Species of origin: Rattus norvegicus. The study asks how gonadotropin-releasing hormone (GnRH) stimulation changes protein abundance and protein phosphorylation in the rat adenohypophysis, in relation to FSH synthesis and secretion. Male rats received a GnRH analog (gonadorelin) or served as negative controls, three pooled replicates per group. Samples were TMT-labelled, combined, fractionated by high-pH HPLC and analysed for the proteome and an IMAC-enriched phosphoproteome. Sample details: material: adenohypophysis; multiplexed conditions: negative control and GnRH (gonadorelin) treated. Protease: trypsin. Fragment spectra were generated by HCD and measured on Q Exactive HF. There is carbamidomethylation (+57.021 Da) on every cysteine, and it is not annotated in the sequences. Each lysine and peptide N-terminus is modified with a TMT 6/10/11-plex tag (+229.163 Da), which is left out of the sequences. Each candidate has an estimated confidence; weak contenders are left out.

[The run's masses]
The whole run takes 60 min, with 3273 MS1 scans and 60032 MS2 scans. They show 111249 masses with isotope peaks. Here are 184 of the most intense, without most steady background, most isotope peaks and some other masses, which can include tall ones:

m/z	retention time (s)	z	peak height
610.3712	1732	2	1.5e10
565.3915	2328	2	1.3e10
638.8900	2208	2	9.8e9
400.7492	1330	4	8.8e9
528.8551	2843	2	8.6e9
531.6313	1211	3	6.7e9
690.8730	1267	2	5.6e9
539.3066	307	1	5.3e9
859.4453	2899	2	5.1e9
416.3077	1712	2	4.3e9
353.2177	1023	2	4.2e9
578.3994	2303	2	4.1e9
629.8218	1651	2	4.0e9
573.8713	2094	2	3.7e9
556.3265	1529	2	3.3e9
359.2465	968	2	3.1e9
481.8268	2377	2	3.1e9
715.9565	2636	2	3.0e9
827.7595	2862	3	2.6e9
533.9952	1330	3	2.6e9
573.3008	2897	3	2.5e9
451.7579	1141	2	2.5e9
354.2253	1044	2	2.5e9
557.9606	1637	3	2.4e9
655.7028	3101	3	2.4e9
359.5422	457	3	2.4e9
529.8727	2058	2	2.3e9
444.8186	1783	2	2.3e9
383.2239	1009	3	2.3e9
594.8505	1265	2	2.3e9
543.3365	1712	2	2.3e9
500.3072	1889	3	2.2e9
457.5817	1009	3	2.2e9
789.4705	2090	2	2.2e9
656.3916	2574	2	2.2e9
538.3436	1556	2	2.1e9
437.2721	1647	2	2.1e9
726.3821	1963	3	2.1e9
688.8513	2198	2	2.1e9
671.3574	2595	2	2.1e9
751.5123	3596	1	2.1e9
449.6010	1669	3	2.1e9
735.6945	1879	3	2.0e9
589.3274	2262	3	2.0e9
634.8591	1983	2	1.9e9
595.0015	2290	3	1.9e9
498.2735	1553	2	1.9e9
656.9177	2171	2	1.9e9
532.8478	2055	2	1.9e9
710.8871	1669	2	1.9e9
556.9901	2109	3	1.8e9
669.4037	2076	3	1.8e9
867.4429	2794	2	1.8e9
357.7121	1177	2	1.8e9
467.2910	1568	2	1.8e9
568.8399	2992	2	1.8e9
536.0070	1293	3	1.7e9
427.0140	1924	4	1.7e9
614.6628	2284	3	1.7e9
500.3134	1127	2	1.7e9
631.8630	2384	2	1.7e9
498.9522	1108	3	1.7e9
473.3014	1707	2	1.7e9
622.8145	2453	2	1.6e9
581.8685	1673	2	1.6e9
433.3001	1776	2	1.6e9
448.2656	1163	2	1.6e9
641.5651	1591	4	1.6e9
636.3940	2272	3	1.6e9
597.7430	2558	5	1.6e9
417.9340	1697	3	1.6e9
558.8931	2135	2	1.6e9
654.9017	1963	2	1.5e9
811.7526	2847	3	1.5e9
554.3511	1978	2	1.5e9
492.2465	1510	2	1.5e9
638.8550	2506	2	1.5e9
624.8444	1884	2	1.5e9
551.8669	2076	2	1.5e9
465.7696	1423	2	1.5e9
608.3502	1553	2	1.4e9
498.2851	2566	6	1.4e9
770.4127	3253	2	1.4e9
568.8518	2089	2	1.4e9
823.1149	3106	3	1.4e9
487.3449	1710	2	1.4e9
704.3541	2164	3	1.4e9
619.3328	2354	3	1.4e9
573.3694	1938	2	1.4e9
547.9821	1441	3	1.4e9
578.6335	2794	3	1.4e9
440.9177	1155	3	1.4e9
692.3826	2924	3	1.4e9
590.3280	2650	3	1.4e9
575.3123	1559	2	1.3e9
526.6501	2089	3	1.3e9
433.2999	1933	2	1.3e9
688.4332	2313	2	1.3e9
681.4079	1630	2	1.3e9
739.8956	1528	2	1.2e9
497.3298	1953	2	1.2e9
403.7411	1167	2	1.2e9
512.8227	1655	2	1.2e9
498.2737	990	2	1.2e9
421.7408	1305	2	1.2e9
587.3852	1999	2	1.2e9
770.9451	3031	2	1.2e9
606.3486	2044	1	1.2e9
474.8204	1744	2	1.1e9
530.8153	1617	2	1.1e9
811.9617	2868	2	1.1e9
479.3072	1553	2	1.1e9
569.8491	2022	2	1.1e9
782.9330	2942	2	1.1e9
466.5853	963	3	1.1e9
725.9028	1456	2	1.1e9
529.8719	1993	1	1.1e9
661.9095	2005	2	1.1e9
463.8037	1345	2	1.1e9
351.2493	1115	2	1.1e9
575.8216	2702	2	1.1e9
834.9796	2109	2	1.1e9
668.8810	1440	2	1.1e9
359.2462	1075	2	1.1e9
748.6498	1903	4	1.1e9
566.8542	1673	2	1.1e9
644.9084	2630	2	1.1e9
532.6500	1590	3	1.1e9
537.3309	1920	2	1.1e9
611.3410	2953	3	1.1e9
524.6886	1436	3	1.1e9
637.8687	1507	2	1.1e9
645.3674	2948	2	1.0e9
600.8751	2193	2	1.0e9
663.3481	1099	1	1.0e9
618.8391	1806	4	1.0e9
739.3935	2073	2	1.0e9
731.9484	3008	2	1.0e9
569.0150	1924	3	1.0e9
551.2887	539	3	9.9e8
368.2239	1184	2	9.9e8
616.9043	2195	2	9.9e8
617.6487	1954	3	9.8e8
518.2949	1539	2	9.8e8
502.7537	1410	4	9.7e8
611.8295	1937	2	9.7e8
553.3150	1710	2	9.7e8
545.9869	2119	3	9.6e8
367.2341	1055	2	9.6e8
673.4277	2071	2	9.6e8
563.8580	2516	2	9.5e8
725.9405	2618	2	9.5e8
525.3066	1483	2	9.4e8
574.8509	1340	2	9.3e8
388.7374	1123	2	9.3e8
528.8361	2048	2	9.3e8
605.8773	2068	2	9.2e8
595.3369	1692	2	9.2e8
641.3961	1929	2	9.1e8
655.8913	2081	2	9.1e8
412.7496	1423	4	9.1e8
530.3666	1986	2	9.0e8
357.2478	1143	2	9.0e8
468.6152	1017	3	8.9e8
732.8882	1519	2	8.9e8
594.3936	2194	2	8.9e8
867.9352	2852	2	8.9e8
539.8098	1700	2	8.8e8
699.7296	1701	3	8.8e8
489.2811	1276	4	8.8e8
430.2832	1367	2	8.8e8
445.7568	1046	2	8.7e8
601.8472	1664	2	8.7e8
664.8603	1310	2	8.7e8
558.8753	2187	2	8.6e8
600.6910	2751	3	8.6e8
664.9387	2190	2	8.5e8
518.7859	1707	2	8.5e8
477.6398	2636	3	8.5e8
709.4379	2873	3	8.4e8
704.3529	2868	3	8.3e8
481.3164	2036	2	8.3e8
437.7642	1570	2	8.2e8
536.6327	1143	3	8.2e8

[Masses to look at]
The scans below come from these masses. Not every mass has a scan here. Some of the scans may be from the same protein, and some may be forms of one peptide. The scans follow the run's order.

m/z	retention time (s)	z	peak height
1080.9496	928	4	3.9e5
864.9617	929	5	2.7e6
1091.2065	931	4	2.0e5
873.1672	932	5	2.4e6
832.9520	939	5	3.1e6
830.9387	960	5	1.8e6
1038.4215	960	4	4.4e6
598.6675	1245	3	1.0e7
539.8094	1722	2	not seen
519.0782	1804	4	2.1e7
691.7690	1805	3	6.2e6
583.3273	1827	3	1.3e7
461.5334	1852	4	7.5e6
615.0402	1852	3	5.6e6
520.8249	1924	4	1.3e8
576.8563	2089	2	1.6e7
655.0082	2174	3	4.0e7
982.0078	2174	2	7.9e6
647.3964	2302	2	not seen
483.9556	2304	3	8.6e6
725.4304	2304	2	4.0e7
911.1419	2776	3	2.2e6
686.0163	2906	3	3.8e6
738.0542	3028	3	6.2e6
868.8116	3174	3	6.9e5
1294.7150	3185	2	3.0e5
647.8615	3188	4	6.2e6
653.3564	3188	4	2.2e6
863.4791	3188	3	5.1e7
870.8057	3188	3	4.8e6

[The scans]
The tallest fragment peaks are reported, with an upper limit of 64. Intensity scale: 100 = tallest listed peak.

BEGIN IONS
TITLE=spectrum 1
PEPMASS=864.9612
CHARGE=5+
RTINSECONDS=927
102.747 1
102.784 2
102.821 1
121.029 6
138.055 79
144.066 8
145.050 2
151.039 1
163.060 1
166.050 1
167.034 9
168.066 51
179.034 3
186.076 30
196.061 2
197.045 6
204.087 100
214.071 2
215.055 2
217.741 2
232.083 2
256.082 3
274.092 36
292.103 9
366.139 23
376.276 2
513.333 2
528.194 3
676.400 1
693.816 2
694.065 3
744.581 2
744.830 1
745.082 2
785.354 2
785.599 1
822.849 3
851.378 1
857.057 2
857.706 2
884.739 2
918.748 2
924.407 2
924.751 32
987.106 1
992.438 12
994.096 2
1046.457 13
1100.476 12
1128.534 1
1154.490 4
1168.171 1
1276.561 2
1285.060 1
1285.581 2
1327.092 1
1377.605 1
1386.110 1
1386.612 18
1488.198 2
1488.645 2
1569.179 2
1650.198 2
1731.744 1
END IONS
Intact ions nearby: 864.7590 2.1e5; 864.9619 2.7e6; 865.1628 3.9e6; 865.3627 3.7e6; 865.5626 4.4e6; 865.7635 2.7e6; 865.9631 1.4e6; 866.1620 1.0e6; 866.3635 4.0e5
Assignment: VEN[+1751.6242]HTDCHCSTCYYHK
Assignment confidence: 0.90
Protein: Glycoprotein hormones alpha chain (Cga, P11962)
Identified fragments: 138.055 ox HexNAc fragment | 144.066 ox HexNAc fragment | 168.066 ox HexNAc-2H2O | 186.076 ox HexNAc-H2O | 204.087 ox HexNAc | 274.092 ox NeuAc-H2O | 292.103 ox NeuAc | 366.139 ox HexHexNAc | 376.276 y1 | 513.333 y2 | 528.194 ox Hex2HexNAc | 676.400 y3 | 693.816 Y1(4+) | 694.065 Y1(4+)+i | 744.581 Y2(4+) | 744.830 Y2(4+)+i | 745.082 Y2(4+)+2i | 822.849 y10(2+) | 857.057 Y0(3+) | 924.751 Y1(3+) | 992.438 Y2(3+) | 1046.457 Y3(3+) | 1100.476 Y4(3+) | 1154.490 Y5(3+) | 1285.060 Y0(2+) | 1386.612 Y1(2+) | 1569.179 Y3(2+) | 1650.198 Y4(2+)

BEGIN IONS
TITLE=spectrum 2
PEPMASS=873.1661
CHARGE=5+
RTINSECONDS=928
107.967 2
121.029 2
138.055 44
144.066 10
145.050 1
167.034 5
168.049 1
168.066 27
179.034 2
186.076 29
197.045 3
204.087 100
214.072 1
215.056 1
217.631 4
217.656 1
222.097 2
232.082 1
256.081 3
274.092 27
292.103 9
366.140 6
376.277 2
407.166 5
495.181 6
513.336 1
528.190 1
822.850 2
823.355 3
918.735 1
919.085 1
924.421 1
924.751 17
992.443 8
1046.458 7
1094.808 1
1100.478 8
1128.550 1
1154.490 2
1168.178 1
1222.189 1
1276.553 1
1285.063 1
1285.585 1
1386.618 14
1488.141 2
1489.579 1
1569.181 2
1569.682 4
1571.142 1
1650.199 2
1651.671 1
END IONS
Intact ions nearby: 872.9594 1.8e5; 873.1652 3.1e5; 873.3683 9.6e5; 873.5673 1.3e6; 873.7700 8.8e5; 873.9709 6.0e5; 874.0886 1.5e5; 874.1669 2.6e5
Assignment: VEN[+1792.6508]HTDCHCSTCYYHK
Assignment confidence: 0.90
Protein: Glycoprotein hormones alpha chain (Cga, P11962)
Identified fragments: 138.055 ox HexNAc fragment | 144.066 ox HexNAc fragment | 168.066 ox HexNAc-2H2O | 186.076 ox HexNAc-H2O | 204.087 ox HexNAc | 274.092 ox NeuAc-H2O | 292.103 ox NeuAc | 366.140 ox HexHexNAc | 376.277 y1 | 513.336 y2 | 528.190 ox Hex2HexNAc | 822.850 y10(2+) | 823.355 y10(2+)+i | 924.751 Y1(3+) | 992.443 Y2(3+) | 1046.458 Y3(3+) | 1100.478 Y4(3+) | 1154.490 Y5(3+) | 1285.063 Y0(2+) | 1386.618 Y1(2+) | 1488.141 Y2(2+) | 1569.181 Y3(2+) | 1569.682 Y3(2+)+i | 1650.199 Y4(2+)

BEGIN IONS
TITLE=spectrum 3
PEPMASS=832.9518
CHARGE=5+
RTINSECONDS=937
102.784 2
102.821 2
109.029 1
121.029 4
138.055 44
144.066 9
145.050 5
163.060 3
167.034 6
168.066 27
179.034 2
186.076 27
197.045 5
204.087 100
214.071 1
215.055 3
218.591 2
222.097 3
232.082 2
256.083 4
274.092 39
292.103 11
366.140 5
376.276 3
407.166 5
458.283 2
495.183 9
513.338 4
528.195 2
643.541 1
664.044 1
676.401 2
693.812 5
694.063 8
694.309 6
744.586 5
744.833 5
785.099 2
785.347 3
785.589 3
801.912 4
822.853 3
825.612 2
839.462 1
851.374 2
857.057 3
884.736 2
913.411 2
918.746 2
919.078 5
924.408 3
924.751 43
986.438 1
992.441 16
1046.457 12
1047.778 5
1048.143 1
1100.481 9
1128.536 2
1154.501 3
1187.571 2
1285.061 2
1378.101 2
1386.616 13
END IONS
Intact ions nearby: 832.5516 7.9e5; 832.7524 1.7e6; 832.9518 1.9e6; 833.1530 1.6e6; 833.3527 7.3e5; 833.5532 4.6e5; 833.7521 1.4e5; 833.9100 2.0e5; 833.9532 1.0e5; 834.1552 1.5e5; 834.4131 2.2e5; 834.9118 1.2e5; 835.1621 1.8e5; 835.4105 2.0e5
Assignment: VEN[+1589.5714]HTDCHCSTCYYHK selected as M+2
Assignment confidence: 0.90
Protein: Glycoprotein hormones alpha chain (Cga, P11962)
Identified fragments: 138.055 ox HexNAc fragment | 144.066 ox HexNAc fragment | 168.066 ox HexNAc-2H2O | 186.076 ox HexNAc-H2O | 204.087 ox HexNAc | 274.092 ox NeuAc-H2O | 292.103 ox NeuAc | 366.140 ox HexHexNAc | 376.276 y1 | 458.283 b2 | 513.338 y2 | 528.195 ox Hex2HexNAc | 676.401 y3 | 693.812 Y1(4+) | 694.063 Y1(4+)+i | 694.309 Y1(4+)+2i | 744.586 Y2(4+) | 744.833 Y2(4+)+i | 785.099 Y3(4+) | 785.347 Y3(4+)+i | 822.853 y10(2+) | 825.612 Y4(4+) | 839.462 y4 | 857.057 Y0(3+) | 924.751 Y1(3+) | 992.441 Y2(3+) | 1046.457 Y3(3+) | 1100.481 Y4(3+) | 1154.501 Y5(3+) | 1187.571 y7 | 1386.616 Y1(2+)

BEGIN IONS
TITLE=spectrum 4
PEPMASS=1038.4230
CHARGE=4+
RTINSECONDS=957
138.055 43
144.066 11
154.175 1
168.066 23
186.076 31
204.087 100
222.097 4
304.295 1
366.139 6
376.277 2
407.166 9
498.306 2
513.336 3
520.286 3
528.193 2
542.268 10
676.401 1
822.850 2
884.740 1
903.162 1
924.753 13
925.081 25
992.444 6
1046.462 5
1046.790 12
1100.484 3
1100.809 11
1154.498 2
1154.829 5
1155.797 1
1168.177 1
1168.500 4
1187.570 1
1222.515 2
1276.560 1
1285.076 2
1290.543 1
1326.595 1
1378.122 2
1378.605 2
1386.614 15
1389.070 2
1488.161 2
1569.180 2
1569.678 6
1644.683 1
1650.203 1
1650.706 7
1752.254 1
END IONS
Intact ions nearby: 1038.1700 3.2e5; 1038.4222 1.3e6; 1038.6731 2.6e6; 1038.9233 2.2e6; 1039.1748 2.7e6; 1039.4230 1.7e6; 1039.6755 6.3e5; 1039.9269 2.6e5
Assignment: VEN[+1581.5551]HTDCHCSTCYYHK
Assignment confidence: 0.90
Protein: Glycoprotein hormones alpha chain (Cga, P11962)
Identified fragments: 138.055 ox HexNAc fragment | 144.066 ox HexNAc fragment | 168.066 ox HexNAc-2H2O | 186.076 ox HexNAc-H2O | 204.087 ox HexNAc | 366.139 ox HexHexNAc | 376.277 y1 | 513.336 y2 | 528.193 ox Hex2HexNAc | 542.268 y6-NH3(2+) | 676.401 y3 | 822.850 y10(2+) | 924.753 Y1(3+) | 925.081 Y1(3+)+i | 992.444 Y2(3+) | 1046.462 Y3(3+) | 1046.790 Y3(3+)+i | 1100.484 Y4(3+) | 1100.809 Y4(3+)+i | 1154.498 Y5(3+) | 1154.829 Y5(3+)+i | 1187.570 y7 | 1285.076 Y0(2+) | 1386.614 Y1(2+) | 1488.161 Y2(2+) | 1569.180 Y3(2+) | 1569.678 Y3(2+)+i | 1644.683 y10 | 1650.203 Y4(2+)

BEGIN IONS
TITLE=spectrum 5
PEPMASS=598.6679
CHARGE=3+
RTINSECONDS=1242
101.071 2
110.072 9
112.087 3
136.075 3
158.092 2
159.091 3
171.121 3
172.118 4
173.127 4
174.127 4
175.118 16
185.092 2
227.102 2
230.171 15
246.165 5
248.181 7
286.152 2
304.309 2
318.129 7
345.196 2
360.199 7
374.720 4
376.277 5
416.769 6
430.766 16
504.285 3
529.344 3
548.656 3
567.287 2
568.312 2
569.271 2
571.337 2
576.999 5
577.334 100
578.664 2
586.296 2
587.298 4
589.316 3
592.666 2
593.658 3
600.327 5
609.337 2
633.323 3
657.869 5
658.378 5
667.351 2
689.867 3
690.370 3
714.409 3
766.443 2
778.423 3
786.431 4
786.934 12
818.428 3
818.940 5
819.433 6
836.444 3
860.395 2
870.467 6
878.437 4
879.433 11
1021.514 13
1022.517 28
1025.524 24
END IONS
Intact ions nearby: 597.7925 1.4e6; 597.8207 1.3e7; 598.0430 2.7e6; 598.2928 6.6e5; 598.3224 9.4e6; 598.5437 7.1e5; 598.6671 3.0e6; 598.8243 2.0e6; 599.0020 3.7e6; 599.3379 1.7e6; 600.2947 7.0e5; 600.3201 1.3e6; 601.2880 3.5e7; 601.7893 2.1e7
Assignment: GKTDM[+15.9949]EEIIQR
Assignment confidence: 0.90
Protein: Polyadenylate-binding protein-interacting protein 1 (Paip1, A0A0G2JVP5)
Identified fragments: 101.071 imm(Q) | 112.087 imm(R-NH3) | 158.092 y1-NH3 | 175.118 y1 | 230.171 intact tag | 286.152 y2-NH3 | 430.766 b4(2+) | 504.285 b5(2+) | 529.344 y4 | 577.334 precursor-CH4SO(3+) | 592.666 precursor-H2O(3+) | 633.323 b7(2+) | 658.378 y5 | 689.867 b8(2+) | 690.370 b8(2+)+i | 870.467 y7-CH4SO

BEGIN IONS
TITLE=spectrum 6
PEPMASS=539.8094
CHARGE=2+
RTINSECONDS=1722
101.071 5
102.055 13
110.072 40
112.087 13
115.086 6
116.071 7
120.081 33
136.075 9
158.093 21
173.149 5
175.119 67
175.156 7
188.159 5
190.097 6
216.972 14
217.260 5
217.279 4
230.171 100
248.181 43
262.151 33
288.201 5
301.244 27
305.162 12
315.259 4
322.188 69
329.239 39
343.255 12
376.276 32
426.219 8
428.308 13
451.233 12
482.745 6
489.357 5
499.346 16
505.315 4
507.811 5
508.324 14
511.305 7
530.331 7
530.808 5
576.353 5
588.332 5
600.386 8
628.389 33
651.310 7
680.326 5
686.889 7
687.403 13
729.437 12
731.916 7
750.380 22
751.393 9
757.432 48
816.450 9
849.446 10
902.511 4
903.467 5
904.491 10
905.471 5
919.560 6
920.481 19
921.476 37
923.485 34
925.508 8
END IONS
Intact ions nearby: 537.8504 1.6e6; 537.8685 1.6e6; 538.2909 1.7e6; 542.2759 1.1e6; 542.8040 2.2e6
Assignment: VVAEEFR
Assignment confidence: 0.99
Protein: Apolipoprotein A-I (Apoa1, P04639)
Identified fragments: 102.055 imm(E) | 112.087 imm(R-NH3) | 120.081 imm(F) | 158.093 y1-NH3 | 175.119 y1 | 230.171 intact tag | 301.244 a1 | 305.162 y2-NH3 | 322.188 y2 | 329.239 b1 | 428.308 b2 | 451.233 y3 | 499.346 b3 | 530.808 precursor-H2O(2+) | 628.389 b4 | 651.310 y5 | 729.437 a5 | 750.380 y6 | 757.432 b5

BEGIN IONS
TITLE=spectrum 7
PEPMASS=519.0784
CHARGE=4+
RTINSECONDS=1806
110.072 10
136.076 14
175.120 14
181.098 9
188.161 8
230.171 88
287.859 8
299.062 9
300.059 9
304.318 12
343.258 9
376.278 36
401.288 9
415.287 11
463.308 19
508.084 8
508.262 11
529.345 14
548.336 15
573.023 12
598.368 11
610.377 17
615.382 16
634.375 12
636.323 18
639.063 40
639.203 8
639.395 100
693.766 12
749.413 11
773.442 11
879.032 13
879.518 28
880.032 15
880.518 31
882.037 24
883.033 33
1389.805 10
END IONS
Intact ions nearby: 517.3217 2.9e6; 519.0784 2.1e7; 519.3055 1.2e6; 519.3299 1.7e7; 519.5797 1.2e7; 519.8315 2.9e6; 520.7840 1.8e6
Assignment: LKENKYFSK
Assignment confidence: 0.95
Protein: Glycoprotein hormones alpha chain (Cga, P11962)
Identified fragments: 136.076 imm(Y) | 230.171 intact tag | 343.258 b1 | 376.278 y1 | 415.287 b3(2+) | 463.308 y2 | 610.377 y3 | 773.442 y4

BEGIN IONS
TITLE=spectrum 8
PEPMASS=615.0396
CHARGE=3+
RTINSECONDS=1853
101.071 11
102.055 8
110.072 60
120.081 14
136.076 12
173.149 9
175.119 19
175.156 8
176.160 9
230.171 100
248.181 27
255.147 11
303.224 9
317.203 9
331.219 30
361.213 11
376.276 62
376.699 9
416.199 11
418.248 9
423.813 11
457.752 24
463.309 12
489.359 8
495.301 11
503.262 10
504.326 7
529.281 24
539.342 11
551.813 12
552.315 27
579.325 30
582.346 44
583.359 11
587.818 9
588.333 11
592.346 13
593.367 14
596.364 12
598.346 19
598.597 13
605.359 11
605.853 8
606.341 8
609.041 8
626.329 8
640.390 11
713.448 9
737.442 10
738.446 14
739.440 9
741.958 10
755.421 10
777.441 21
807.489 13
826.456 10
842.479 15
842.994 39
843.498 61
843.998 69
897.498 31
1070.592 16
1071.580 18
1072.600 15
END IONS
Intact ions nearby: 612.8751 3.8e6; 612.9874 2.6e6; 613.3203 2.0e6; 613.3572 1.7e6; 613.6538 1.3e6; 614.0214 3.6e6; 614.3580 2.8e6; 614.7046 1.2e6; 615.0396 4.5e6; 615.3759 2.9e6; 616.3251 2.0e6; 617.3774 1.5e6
Assignment: MGHALEEIKK
Assignment confidence: 0.90
Protein: KH RNA binding domain containing, signal transduction associated 3 (Khdrbs3, A0ABK0LBZ8)
Identified fragments: 102.055 imm(E) | 110.072 imm(H) | 230.171 intact tag | 361.213 b1 | 376.276 y1 | 423.813 y3(2+) | 609.041 precursor-H2O(3+) | 626.329 b4 | 713.448 y8(2+) | 741.958 y9(2+)

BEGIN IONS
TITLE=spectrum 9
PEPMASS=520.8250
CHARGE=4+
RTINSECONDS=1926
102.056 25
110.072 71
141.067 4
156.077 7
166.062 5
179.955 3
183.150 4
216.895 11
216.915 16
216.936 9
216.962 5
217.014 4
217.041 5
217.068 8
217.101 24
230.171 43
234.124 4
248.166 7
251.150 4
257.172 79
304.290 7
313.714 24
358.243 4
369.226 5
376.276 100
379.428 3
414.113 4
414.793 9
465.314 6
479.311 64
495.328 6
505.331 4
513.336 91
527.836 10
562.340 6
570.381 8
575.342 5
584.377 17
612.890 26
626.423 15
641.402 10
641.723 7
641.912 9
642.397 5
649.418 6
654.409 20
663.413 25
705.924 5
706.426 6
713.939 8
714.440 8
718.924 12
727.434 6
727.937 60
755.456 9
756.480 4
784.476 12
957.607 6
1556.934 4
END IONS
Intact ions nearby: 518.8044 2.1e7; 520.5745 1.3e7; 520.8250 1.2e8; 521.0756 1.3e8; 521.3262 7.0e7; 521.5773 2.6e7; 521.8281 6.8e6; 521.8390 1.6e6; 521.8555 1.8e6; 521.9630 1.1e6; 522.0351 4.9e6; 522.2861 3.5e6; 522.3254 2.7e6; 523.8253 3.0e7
Assignment: QKLEPLGTELHK
Assignment confidence: 0.99
Protein: Apolipoprotein A-I (Apoa1, P04639)
Identified fragments: 102.056 imm(E) | 110.072 imm(H) | 230.171 intact tag | 251.150 int. LH | 257.172 y2(2+) | 313.714 y3(2+) | 358.243 b2(2+) | 369.226 y4-H2O(2+) | 376.276 y1 | 414.793 b3(2+) | 479.311 b4(2+) | 495.328 y2-H2O | 513.336 y2 | 527.836 b5(2+) | 562.340 y8(2+) | 584.377 b6(2+) | 612.890 b7(2+) | 626.423 y3 | 654.409 b8-H2O(2+) | 663.413 b8(2+) | 718.924 b9-H2O(2+) | 727.937 b9(2+) | 755.456 y4 | 784.476 b10(2+) | 957.607 b4

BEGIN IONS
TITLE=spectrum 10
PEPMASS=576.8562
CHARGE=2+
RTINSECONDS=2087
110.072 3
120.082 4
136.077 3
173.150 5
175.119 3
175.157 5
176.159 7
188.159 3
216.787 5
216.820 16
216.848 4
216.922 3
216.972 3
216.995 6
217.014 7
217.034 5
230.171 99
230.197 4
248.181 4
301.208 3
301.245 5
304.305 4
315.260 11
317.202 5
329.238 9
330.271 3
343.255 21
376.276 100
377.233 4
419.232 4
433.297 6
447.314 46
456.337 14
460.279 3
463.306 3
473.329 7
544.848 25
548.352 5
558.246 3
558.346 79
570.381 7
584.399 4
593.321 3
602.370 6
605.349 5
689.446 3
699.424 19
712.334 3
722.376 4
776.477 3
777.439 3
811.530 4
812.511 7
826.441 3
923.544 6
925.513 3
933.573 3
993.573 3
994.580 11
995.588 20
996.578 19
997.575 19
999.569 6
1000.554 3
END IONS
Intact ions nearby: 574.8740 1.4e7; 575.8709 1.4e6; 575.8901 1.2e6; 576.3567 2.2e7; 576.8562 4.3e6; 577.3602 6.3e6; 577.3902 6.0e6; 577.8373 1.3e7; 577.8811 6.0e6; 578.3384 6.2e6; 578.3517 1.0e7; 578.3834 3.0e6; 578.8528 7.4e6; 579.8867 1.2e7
Assignment: no peptide assigned

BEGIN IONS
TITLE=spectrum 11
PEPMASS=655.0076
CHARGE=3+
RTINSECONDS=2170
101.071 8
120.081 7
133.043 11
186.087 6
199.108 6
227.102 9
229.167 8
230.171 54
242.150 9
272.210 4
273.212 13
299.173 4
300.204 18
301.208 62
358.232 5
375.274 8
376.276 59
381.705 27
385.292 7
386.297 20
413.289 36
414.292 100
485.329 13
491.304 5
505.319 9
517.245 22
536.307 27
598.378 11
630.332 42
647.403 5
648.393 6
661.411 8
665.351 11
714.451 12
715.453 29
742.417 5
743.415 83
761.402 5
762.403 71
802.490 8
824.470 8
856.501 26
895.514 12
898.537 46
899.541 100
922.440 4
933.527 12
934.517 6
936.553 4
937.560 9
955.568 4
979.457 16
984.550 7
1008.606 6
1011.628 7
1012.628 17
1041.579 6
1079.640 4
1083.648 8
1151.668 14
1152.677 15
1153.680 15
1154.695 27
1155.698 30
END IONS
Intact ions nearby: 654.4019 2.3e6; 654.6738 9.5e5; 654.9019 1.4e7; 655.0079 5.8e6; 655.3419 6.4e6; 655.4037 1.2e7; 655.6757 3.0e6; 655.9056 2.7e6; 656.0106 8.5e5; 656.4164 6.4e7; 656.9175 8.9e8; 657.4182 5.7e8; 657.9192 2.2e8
Assignment: DGDLIIQGCPECK
Assignment confidence: 0.99
Protein: Glycoprotein hormones alpha chain (Cga, P11962)
Identified fragments: 101.071 imm(Q) | 133.043 imm(C(cam)) | 230.171 intact tag | 299.173 int. IQG | 376.276 y1 | 381.705 y4(2+) | 517.245 b3 | 536.307 y2 | 630.332 b4 | 665.351 y3 | 743.415 b5 | 762.403 y4 | 856.501 b6 | 922.440 y5 | 979.457 y6 | 984.550 b7 | 1041.579 b8

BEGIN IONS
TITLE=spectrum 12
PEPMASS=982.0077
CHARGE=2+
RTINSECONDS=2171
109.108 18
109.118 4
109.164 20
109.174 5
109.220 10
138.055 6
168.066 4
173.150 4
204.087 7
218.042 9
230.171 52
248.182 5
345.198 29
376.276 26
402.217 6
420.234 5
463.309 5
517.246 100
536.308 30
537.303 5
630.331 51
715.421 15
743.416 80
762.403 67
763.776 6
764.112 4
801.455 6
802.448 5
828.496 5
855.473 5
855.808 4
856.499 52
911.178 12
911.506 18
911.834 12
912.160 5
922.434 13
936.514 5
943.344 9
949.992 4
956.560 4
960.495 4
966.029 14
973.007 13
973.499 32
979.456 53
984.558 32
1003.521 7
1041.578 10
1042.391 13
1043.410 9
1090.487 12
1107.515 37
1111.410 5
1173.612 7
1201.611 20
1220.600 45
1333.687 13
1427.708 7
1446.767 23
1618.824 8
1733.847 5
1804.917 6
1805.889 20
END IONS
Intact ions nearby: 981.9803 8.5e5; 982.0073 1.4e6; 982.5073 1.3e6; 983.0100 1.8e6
Same neutral mass as scan 11, in a different charge state and at about the same time. The peaks in common include scan 11's b6, b7, b8, y1, y2, y4, y5 and y6.
Assignment: DGDLIIQGCPECK
Assignment confidence: 0.99
Protein: Glycoprotein hormones alpha chain (Cga, P11962)
Identified fragments: 230.171 intact tag | 345.198 b1 | 376.276 y1 | 402.217 b2 | 517.246 b3 | 536.308 y2 | 630.331 b4 | 715.421 a5 | 743.416 b5 | 762.403 y4 | 856.499 b6 | 922.434 y5 | 956.560 a7 | 973.007 precursor-H2O(2+) | 973.499 precursor-NH3(2+) | 979.456 y6 | 984.558 b7 | 1041.578 b8 | 1090.487 y7-NH3 | 1107.515 y7 | 1173.612 a9 | 1201.611 b9 | 1220.600 y8 | 1333.687 y9 | 1427.708 b11 | 1446.767 y10 | 1618.824 y12

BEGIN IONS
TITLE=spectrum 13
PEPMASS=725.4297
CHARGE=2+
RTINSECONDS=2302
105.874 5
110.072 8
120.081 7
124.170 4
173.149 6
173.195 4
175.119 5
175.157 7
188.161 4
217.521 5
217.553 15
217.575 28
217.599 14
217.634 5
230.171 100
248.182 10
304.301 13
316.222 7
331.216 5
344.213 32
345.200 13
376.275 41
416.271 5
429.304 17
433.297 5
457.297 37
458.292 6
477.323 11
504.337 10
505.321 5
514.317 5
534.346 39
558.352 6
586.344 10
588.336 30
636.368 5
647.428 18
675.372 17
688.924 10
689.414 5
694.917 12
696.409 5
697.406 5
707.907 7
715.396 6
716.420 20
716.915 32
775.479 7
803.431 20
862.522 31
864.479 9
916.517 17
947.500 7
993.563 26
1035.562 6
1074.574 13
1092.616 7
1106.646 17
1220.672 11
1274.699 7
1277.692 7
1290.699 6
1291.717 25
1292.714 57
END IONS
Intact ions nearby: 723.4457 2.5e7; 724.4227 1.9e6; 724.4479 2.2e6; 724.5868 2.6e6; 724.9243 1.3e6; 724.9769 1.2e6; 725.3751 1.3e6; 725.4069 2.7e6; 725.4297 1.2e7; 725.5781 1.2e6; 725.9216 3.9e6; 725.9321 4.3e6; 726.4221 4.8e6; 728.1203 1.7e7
Assignment: NLMSQLGTK
Assignment confidence: 0.99
Protein: Syntaxin-12 (Stx12, G3V7P1)
Identified fragments: 230.171 intact tag | 316.222 a1 | 344.213 b1 | 376.275 y1 | 429.304 a2 | 457.297 b2 | 477.323 y2 | 534.346 y3 | 588.336 b3 | 647.428 y4 | 675.372 b4 | 716.420 precursor-H2O(2+) | 716.915 precursor-NH3(2+) | 775.479 y5 | 803.431 b5 | 862.522 y6 | 916.517 b6 | 993.563 y7 | 1074.574 b8 | 1106.646 y8

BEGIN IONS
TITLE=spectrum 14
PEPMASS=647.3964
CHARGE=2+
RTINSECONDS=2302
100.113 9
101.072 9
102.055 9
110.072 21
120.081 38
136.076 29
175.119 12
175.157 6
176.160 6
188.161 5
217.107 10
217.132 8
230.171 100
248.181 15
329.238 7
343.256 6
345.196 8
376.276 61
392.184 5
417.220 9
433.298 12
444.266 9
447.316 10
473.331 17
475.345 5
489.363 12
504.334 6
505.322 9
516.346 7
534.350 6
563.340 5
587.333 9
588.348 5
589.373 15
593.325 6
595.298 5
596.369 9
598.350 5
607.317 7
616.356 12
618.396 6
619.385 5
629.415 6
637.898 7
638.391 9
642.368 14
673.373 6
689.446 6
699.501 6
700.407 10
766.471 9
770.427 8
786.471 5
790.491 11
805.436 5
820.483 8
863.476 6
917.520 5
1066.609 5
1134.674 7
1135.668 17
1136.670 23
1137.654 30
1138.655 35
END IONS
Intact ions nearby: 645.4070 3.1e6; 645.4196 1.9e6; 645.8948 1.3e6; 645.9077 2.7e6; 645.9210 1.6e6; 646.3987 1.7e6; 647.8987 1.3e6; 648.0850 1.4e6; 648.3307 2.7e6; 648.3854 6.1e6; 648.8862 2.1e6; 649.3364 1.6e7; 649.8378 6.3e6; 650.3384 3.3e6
Assignment: unidentified

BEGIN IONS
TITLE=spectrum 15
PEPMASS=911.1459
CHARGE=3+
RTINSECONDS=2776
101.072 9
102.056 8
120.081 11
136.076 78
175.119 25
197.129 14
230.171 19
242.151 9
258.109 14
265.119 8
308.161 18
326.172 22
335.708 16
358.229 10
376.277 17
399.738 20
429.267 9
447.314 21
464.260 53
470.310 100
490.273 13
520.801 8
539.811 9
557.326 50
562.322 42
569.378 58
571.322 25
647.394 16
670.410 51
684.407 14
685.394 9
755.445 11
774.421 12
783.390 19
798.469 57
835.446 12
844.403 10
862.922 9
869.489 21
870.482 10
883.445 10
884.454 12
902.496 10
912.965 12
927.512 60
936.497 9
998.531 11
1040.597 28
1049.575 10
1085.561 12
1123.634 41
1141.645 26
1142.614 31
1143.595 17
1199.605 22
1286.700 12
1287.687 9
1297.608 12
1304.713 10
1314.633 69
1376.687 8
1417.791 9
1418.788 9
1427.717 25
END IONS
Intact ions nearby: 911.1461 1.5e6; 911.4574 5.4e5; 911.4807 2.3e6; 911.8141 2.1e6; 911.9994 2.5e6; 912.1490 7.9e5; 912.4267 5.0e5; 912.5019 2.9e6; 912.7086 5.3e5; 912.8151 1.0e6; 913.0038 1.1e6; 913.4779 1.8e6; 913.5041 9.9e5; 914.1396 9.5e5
Assignment: QAQLQELTYLN[+0.9840]GGSENADVPVVR
Assignment confidence: 0.99
Protein: KH RNA binding domain containing, signal transduction associated 3 (Khdrbs3, A0ABK0LBZ8)
Identified fragments: 101.072 imm(Q) | 102.056 imm(E) | 136.076 imm(Y) | 175.119 y1 | 197.129 int. VP | 230.171 intact tag | 242.151 int. QL | 258.109 int. QE | 265.119 int. TY | 358.229 b1 | 429.267 b2 | 470.310 y4 | 557.326 b3 | 569.378 y5 | 670.410 b4 | 684.407 y6 | 755.445 y7 | 798.469 b5 | 869.489 y8 | 927.512 b6 | 998.531 y9 | 1040.597 b7 | 1085.561 y10 | 1123.634 b8-H2O | 1141.645 b8 | 1199.605 y12 | 1286.700 b9-H2O | 1287.687 b9-NH3 | 1297.608 y13-NH3 | 1304.713 b9 | 1314.633 y13 | 1417.791 b10 | 1418.788 b10+i | 1427.717 y14

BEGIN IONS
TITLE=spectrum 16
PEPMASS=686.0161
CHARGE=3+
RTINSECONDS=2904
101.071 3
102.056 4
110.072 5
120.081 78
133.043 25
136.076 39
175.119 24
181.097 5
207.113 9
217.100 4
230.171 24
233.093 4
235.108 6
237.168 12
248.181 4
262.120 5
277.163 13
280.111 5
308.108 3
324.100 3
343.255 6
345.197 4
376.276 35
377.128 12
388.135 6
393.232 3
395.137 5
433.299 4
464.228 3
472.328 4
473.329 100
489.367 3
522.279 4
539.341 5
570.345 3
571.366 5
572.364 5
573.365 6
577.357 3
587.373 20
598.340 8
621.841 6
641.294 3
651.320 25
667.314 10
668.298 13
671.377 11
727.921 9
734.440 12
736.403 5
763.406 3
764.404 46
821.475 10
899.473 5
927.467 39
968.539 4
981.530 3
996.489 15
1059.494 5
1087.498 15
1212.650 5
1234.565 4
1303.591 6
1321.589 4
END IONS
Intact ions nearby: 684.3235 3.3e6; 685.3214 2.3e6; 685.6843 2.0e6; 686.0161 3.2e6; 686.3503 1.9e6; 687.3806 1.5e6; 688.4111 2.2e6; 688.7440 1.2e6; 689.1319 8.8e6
Assignment: YEELYCFSFNPK selected as M+1
Assignment confidence: 0.99
Protein: Myotubularin related protein 7 (Mtmr7, A0A8I6GGY0)
Identified fragments: 102.056 imm(E) | 120.081 imm(F) | 133.043 imm(C(cam)) | 136.076 imm(Y) | 207.113 int. FS-CO | 217.100 int. FS-H2O | 230.171 intact tag | 235.108 int. FS | 237.168 y2(2+) | 262.120 int. FN | 280.111 int. CF-CO | 308.108 int. CF | 324.100 int. YC | 376.276 y1 | 377.128 int. CFS-H2O | 393.232 b1 | 395.137 int. CFS | 473.329 y2 | 522.279 b2 | 570.345 y3-NH3 | 587.373 y3 | 651.320 b3 | 734.440 y4 | 764.404 b4 | 821.475 y5 | 899.473 a5 | 927.467 b5 | 968.539 y6 | 1087.498 b6 | 1234.565 b7 | 1303.591 b8-H2O | 1321.589 b8

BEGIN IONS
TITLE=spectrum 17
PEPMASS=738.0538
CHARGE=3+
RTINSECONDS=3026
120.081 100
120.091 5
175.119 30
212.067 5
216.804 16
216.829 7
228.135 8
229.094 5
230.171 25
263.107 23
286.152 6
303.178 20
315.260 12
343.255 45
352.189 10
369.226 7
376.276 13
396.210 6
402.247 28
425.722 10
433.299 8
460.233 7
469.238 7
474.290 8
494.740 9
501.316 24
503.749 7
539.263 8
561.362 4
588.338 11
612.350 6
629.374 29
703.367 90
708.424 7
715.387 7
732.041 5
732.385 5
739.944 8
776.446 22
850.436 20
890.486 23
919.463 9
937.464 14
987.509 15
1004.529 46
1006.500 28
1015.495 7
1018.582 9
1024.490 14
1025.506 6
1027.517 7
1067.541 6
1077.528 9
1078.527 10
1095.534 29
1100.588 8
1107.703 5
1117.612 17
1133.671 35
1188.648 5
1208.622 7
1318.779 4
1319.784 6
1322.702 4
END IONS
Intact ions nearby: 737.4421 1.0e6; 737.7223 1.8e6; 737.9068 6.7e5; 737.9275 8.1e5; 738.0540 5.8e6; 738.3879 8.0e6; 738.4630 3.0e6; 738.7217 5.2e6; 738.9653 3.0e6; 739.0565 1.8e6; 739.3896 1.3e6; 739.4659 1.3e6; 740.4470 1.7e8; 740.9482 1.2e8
Assignment: LMNDFSSALNNFQVVQR
Assignment confidence: 0.99
Protein: Syntaxin-12 (Stx12, G3V7P1)
Identified fragments: 120.081 imm(F) | 175.119 y1 | 228.135 int. LN | 229.094 int. NN | 230.171 intact tag | 286.152 y2-NH3 | 303.178 y2 | 315.260 a1 | 343.255 b1 | 402.247 y3 | 474.290 b2 | 501.316 y4 | 588.338 b3 | 612.350 y5-NH3 | 629.374 y5 | 703.367 b4 | 776.446 y6 | 850.436 b5 | 890.486 y7 | 919.463 b6-H2O | 937.464 b6 | 987.509 y8-NH3 | 1004.529 y8 | 1024.490 b7 | 1067.541 a8 | 1077.528 b8-H2O | 1078.527 b8-H2O+i | 1095.534 b8 | 1100.588 y9-NH3 | 1117.612 y9 | 1188.648 y10 | 1208.622 b9

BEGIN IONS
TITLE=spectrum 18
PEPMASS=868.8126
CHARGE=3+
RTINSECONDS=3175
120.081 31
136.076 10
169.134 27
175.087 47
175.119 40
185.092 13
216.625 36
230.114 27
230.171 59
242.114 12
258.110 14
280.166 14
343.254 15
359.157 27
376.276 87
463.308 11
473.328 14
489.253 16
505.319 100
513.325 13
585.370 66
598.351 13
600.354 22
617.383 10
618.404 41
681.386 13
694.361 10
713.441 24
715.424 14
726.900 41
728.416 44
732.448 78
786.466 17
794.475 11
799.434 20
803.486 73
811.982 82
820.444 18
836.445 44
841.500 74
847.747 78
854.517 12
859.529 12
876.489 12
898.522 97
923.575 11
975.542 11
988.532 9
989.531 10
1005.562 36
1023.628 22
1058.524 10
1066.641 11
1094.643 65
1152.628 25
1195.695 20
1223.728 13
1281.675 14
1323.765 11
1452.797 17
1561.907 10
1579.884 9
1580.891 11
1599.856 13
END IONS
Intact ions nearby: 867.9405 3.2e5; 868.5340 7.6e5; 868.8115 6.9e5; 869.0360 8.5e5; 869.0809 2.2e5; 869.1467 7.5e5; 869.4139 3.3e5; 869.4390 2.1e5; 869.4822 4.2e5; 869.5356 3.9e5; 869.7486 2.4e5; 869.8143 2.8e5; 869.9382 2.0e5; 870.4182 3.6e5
Assignment: LQEQLGPVTQEFW[+15.9949]ANLEK
Assignment confidence: 0.90
Protein: Apolipoprotein A-I (Apoa1, P04639)
Identified fragments: 120.081 imm(F) | 230.114 int. TQ | 230.171 intact tag | 258.110 int. QE | 343.254 b1 | 359.157 int. TQE | 376.276 y1 | 505.319 y2 | 600.354 b3 | 618.404 y3 | 715.424 y4-NH3 | 728.416 b4 | 732.448 y4 | 786.466 y5-NH3 | 803.486 y5 | 841.500 b5 | 898.522 b6 | 988.532 y6-NH3 | 989.531 y6-NH3+i | 1005.562 y6 | 1094.643 b8 | 1152.628 y7 | 1195.695 b9 | 1281.675 y8 | 1323.765 b10 | 1452.797 b11 | 1599.856 b12

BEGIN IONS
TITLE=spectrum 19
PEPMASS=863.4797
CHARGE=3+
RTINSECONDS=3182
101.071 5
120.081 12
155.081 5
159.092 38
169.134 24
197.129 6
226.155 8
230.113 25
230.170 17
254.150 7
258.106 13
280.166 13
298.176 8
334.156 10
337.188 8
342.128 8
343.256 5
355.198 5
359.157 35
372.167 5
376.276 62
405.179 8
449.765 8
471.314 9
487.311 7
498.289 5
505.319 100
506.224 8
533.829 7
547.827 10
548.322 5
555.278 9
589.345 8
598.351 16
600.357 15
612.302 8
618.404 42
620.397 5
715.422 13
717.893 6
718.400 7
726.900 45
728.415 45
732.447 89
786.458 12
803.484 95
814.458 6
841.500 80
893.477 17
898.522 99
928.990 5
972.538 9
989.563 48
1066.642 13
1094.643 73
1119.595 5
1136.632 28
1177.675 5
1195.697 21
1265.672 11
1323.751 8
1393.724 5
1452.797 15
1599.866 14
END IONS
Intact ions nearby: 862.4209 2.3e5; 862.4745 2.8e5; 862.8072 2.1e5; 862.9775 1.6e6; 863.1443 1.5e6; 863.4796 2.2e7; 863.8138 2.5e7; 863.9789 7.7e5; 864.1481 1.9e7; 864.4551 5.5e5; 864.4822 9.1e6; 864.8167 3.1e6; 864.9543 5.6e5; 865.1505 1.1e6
Against scan 18, this peptide measures about 16.00 Da lighter. Shared peaks include scan 18's b10, b11, b12, y1, y2, y3, y4 and y5. Moved by the same mass: scan 18's y6 to 989.563, y7 to 1136.632, y8 to 1265.672.
Assignment: LQEQLGPVTQEFWANLEK
Assignment confidence: 0.99
Protein: Apolipoprotein A-I (Apoa1, P04639)
Identified fragments: 101.071 imm(Q) | 120.081 imm(F) | 155.081 int. GP | 159.092 imm(W) | 169.134 int. PV-CO | 197.129 int. PV | 230.113 int. TQ | 230.170 intact tag | 254.150 int. GPV | 280.166 int. PVT-H2O | 298.176 int. PVT | 334.156 int. FW | 343.256 b1 | 355.198 int. GPVT | 359.157 int. TQE | 372.167 int. WAN | 376.276 y1 | 405.179 int. QEF | 471.314 b2 | 487.311 y2-H2O | 505.319 y2 | 506.224 int. TQEF | 555.278 int. PVTQE | 600.357 b3 | 618.404 y3 | 715.422 y4-NH3 | 728.415 b4 | 732.447 y4 | 786.458 y5-NH3 | 803.484 y5 | 841.500 b5 | 898.522 b6 | 972.538 y6-NH3 | 989.563 y6 | 1066.642 a8 | 1094.643 b8 | 1136.632 y7 | 1177.675 b9-H2O | 1195.697 b9 | 1265.672 y8 | 1323.751 b10 | 1393.724 y9 | 1452.797 b11 | 1599.866 b12

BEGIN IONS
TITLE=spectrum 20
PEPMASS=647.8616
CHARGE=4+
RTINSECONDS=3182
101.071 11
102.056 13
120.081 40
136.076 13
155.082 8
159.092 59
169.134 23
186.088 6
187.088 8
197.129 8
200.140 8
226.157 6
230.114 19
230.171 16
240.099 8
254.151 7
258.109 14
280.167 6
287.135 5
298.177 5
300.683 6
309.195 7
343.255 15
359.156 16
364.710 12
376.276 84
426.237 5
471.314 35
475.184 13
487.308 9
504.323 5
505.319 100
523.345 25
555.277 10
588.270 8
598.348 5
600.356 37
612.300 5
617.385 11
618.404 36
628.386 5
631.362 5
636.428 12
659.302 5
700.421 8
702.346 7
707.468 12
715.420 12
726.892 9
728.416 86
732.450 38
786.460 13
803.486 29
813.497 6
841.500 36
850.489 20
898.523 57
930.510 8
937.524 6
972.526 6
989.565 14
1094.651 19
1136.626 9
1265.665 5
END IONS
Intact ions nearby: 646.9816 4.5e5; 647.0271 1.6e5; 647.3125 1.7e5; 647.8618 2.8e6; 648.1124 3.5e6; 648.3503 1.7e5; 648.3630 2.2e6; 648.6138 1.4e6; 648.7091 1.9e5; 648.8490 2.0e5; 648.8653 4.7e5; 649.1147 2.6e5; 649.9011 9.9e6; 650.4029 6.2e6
The same neutral mass as scan 19, at another charge and at about the same time. The peaks in common include that scan's y1, y2, y3, y4, y5, y6, y7 and y8.
Assignment: LQEQLGPVTQEFWANLEK
Assignment confidence: 0.99
Protein: Apolipoprotein A-I (Apoa1, P04639)
Identified fragments: 101.071 imm(Q) | 102.056 imm(E) | 120.081 imm(F) | 155.082 int. GP | 159.092 imm(W) | 169.134 int. PV-CO | 186.088 int. AN | 197.129 int. PV | 230.114 int. TQ | 230.171 intact tag | 240.099 int. QE-H2O | 254.151 int. GPV | 258.109 int. QE | 280.167 int. PVT-H2O | 298.177 int. PVT | 343.255 b1 | 359.156 int. TQE | 376.276 y1 | 426.237 int. PVTQ | 471.314 b2 | 487.308 y2-H2O | 505.319 y2 | 555.277 int. PVTQE | 600.356 b3 | 618.404 y3 | 700.421 a4 | 702.346 int. PVTQEF | 715.420 y4-NH3 | 728.416 b4 | 732.450 y4 | 786.460 y5-NH3 | 803.486 y5 | 841.500 b5 | 898.523 b6 | 989.565 y6 | 1094.651 b8 | 1136.626 y7 | 1265.665 y8

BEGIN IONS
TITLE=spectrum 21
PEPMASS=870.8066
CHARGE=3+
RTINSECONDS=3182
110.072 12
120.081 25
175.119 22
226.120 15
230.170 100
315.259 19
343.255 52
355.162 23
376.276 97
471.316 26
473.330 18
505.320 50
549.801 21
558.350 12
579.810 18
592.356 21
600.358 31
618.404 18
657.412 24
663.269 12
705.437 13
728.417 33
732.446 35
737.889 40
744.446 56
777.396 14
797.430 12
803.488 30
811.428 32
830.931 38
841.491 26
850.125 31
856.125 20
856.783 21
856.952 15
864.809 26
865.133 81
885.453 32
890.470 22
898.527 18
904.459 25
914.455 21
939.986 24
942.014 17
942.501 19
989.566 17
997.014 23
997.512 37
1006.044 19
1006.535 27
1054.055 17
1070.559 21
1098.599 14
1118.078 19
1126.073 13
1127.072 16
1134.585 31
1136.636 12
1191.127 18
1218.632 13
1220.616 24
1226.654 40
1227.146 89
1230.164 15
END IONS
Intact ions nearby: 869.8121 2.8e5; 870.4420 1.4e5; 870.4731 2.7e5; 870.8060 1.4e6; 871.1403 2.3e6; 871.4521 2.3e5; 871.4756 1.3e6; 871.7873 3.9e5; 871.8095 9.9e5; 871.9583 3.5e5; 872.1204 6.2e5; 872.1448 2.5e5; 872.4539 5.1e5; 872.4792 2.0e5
Relative to scan 20, this peptide measures about 21.98 Da heavier. Shared peaks include that scan's b6, y1, y2, y3, y4, y5, y6 and y7.
Assignment: LQEQLGPVTQEFWANLEK and a sodium ion in place of a proton (+21.982 Da), position not fixed by the fragments
Assignment confidence: 0.90
Protein: Apolipoprotein A-I (Apoa1, P04639)
Identified fragments: 120.081 imm(F) | 230.170 intact tag | 315.259 a1 | 343.255 b1 | 376.276 y1 | 471.316 b2 | 505.320 y2 | 600.358 b3 | 618.404 y3 | 728.417 b4 | 732.446 y4 | 803.488 y5 | 841.491 b5 | 856.952 y12(2+) | 864.809 precursor-H2O(3+) | 865.133 precursor-NH3(3+) | 885.453 y13(2+) | 898.527 b6 | 942.014 y14(2+) | 989.566 y6 | 997.014 y15-H2O(2+) | 997.512 y15-NH3(2+) | 1006.044 y15(2+) | 1070.559 y16(2+) | 1126.073 y17-NH3(2+) | 1134.585 y17(2+) | 1136.636 y7

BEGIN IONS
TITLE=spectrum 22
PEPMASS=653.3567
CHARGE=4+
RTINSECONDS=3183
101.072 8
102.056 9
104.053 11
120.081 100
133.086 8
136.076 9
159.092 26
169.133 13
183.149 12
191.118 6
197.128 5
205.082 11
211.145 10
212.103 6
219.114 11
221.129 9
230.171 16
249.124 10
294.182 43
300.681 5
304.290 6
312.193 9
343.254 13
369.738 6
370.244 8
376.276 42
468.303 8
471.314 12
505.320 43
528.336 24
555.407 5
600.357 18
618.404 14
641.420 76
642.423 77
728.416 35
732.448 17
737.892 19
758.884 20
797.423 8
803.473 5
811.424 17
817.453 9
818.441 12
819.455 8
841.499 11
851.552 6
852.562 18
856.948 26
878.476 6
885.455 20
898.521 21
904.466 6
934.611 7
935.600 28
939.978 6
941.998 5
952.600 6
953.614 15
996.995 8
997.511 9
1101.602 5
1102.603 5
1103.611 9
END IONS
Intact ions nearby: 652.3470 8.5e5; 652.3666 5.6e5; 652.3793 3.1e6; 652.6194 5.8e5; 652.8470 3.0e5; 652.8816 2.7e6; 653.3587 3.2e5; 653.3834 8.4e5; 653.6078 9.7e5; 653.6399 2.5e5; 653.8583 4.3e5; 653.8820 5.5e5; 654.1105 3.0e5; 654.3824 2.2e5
Same neutral mass as scan 21, in a different charge state and at about the same time. Shared peaks include scan 21's b6, y1, y2, y3, y4, y12(2+), y13(2+) and y14(2+).
Assignment: LQEQLGPVTQEFWANLEK, carrying a sodium ion in place of a proton (+21.982 Da) at an undetermined site
Assignment confidence: 0.90
Protein: Apolipoprotein A-I (Apoa1, P04639)
Identified fragments: 101.072 imm(Q) | 102.056 imm(E) | 120.081 imm(F) | 159.092 imm(W) | 169.133 int. PV-CO | 197.128 int. PV | 230.171 intact tag | 343.254 b1 | 376.276 y1 | 471.314 b2 | 505.320 y2 | 600.357 b3 | 618.404 y3 | 728.416 b4 | 732.448 y4 | 758.884 y10(2+) | 841.499 b5 | 856.948 y12(2+) | 885.455 y13(2+) | 898.521 b6 | 941.998 y14(2+) | 997.511 y15-NH3(2+)

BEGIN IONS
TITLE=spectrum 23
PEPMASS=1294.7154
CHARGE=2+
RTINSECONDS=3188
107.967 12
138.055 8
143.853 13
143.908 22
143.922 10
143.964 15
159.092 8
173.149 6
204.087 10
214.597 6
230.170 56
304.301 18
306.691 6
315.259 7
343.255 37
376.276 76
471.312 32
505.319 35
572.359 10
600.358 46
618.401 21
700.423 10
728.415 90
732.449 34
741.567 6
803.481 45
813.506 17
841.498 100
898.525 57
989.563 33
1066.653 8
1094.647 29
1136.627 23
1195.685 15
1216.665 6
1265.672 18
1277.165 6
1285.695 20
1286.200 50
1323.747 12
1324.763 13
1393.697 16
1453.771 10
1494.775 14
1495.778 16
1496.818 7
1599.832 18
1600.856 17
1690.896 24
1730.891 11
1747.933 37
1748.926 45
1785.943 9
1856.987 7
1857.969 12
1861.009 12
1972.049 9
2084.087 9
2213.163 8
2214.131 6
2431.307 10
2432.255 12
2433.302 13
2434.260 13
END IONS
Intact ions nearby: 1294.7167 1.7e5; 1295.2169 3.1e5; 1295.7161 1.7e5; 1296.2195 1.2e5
Same neutral mass as scan 19, in a different charge state and at about the same time. Shared peaks include scan 19's y1, y2, y3, y4, y5, y6, y7 and y8.
Assignment: LQEQLGPVTQEFWANLEK
Assignment confidence: 0.99
Protein: Apolipoprotein A-I (Apoa1, P04639)
Identified fragments: 159.092 imm(W) | 230.170 intact tag | 315.259 a1 | 343.255 b1 | 376.276 y1 | 471.312 b2 | 505.319 y2 | 572.359 a3 | 600.358 b3 | 618.401 y3 | 700.423 a4 | 728.415 b4 | 732.449 y4 | 803.481 y5 | 813.506 a5 | 841.498 b5 | 898.525 b6 | 989.563 y6 | 1066.653 a8 | 1094.647 b8 | 1136.627 y7 | 1195.685 b9 | 1265.672 y8 | 1285.695 precursor-H2O(2+) | 1286.200 precursor-NH3(2+) | 1323.747 b10 | 1494.775 y10 | 1495.778 y10+i | 1599.832 b12 | 1690.896 y12 | 1730.891 y13-NH3 | 1747.933 y13 | 1748.926 y13+i | 1785.943 b13 | 1856.987 b14 | 1861.009 y14 | 1972.049 y15-NH3 | 2084.087 b16 | 2213.163 b17

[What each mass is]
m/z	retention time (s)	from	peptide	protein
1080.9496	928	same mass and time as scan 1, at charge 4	VEN[+1751.6242]HTDCHCSTCYYHK	Cga
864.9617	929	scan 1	VEN[+1751.6242]HTDCHCSTCYYHK	Cga
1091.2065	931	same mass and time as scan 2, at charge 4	VEN[+1792.6508]HTDCHCSTCYYHK	Cga
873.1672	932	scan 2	VEN[+1792.6508]HTDCHCSTCYYHK	Cga
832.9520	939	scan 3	VEN[+1589.5714]HTDCHCSTCYYHK selected as M+2	Cga
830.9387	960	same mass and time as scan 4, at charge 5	VEN[+1581.5551]HTDCHCSTCYYHK	Cga
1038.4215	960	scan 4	VEN[+1581.5551]HTDCHCSTCYYHK	Cga
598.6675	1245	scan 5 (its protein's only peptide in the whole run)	GKTDM[+15.9949]EEIIQR	Paip1 (rests on one peptide)
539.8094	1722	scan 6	VVAEEFR	Apoa1
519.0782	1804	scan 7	LKENKYFSK	Cga
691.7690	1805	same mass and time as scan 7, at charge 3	LKENKYFSK	Cga
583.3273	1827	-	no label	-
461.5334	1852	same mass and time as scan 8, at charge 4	MGHALEEIKK	Khdrbs3
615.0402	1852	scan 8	MGHALEEIKK	Khdrbs3
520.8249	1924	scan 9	QKLEPLGTELHK	Apoa1
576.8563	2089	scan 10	no label	-
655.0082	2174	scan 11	DGDLIIQGCPECK	Cga
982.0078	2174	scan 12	DGDLIIQGCPECK	Cga
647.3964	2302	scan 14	no label	-
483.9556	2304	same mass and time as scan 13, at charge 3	NLMSQLGTK	Stx12
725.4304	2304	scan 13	NLMSQLGTK	Stx12
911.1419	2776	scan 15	QAQLQELTYLN[+0.9840]GGSENADVPVVR	Khdrbs3
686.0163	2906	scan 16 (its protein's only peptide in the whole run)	YEELYCFSFNPK selected as M+1	Mtmr7 (rests on one peptide)
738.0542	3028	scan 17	LMNDFSSALNNFQVVQR	Stx12
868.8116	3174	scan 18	LQEQLGPVTQEFW[+15.9949]ANLEK	Apoa1
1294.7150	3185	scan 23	LQEQLGPVTQEFWANLEK	Apoa1
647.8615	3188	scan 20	LQEQLGPVTQEFWANLEK	Apoa1
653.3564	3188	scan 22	LQEQLGPVTQEFWANLEK plus a sodium ion in place of a proton (+21.982 Da), site not determined	Apoa1
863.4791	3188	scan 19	LQEQLGPVTQEFWANLEK	Apoa1
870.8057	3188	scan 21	LQEQLGPVTQEFWANLEK with a sodium ion in place of a proton (+21.982 Da); the site is not settled	Apoa1

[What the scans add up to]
- Scans 1, 2, 3, 4, 7, 11 and 12: 3 peptides of Glycoprotein hormones alpha chain (Cga, P11962). These scans cover residues 27-48 and 104-119 of its 120 residues.
- Scans 6, 9, 18, 19, 20, 21, 22 and 23: 3 peptides of Apolipoprotein A-I (Apoa1, P04639). These scans cover residues 83-100, 140-151 and 162-168 of its 259 residues.
- Scans 8 and 15: 2 peptides of KH RNA binding domain containing, signal transduction associated 3 (Khdrbs3, A0ABK0LBZ8). These scans cover residues 180-189 and 201-223 of its 382 residues.
- Scans 13 and 17: 2 peptides of Syntaxin-12 (Stx12, G3V7P1). These scans cover residues 45-53 and 106-122 of its 274 residues.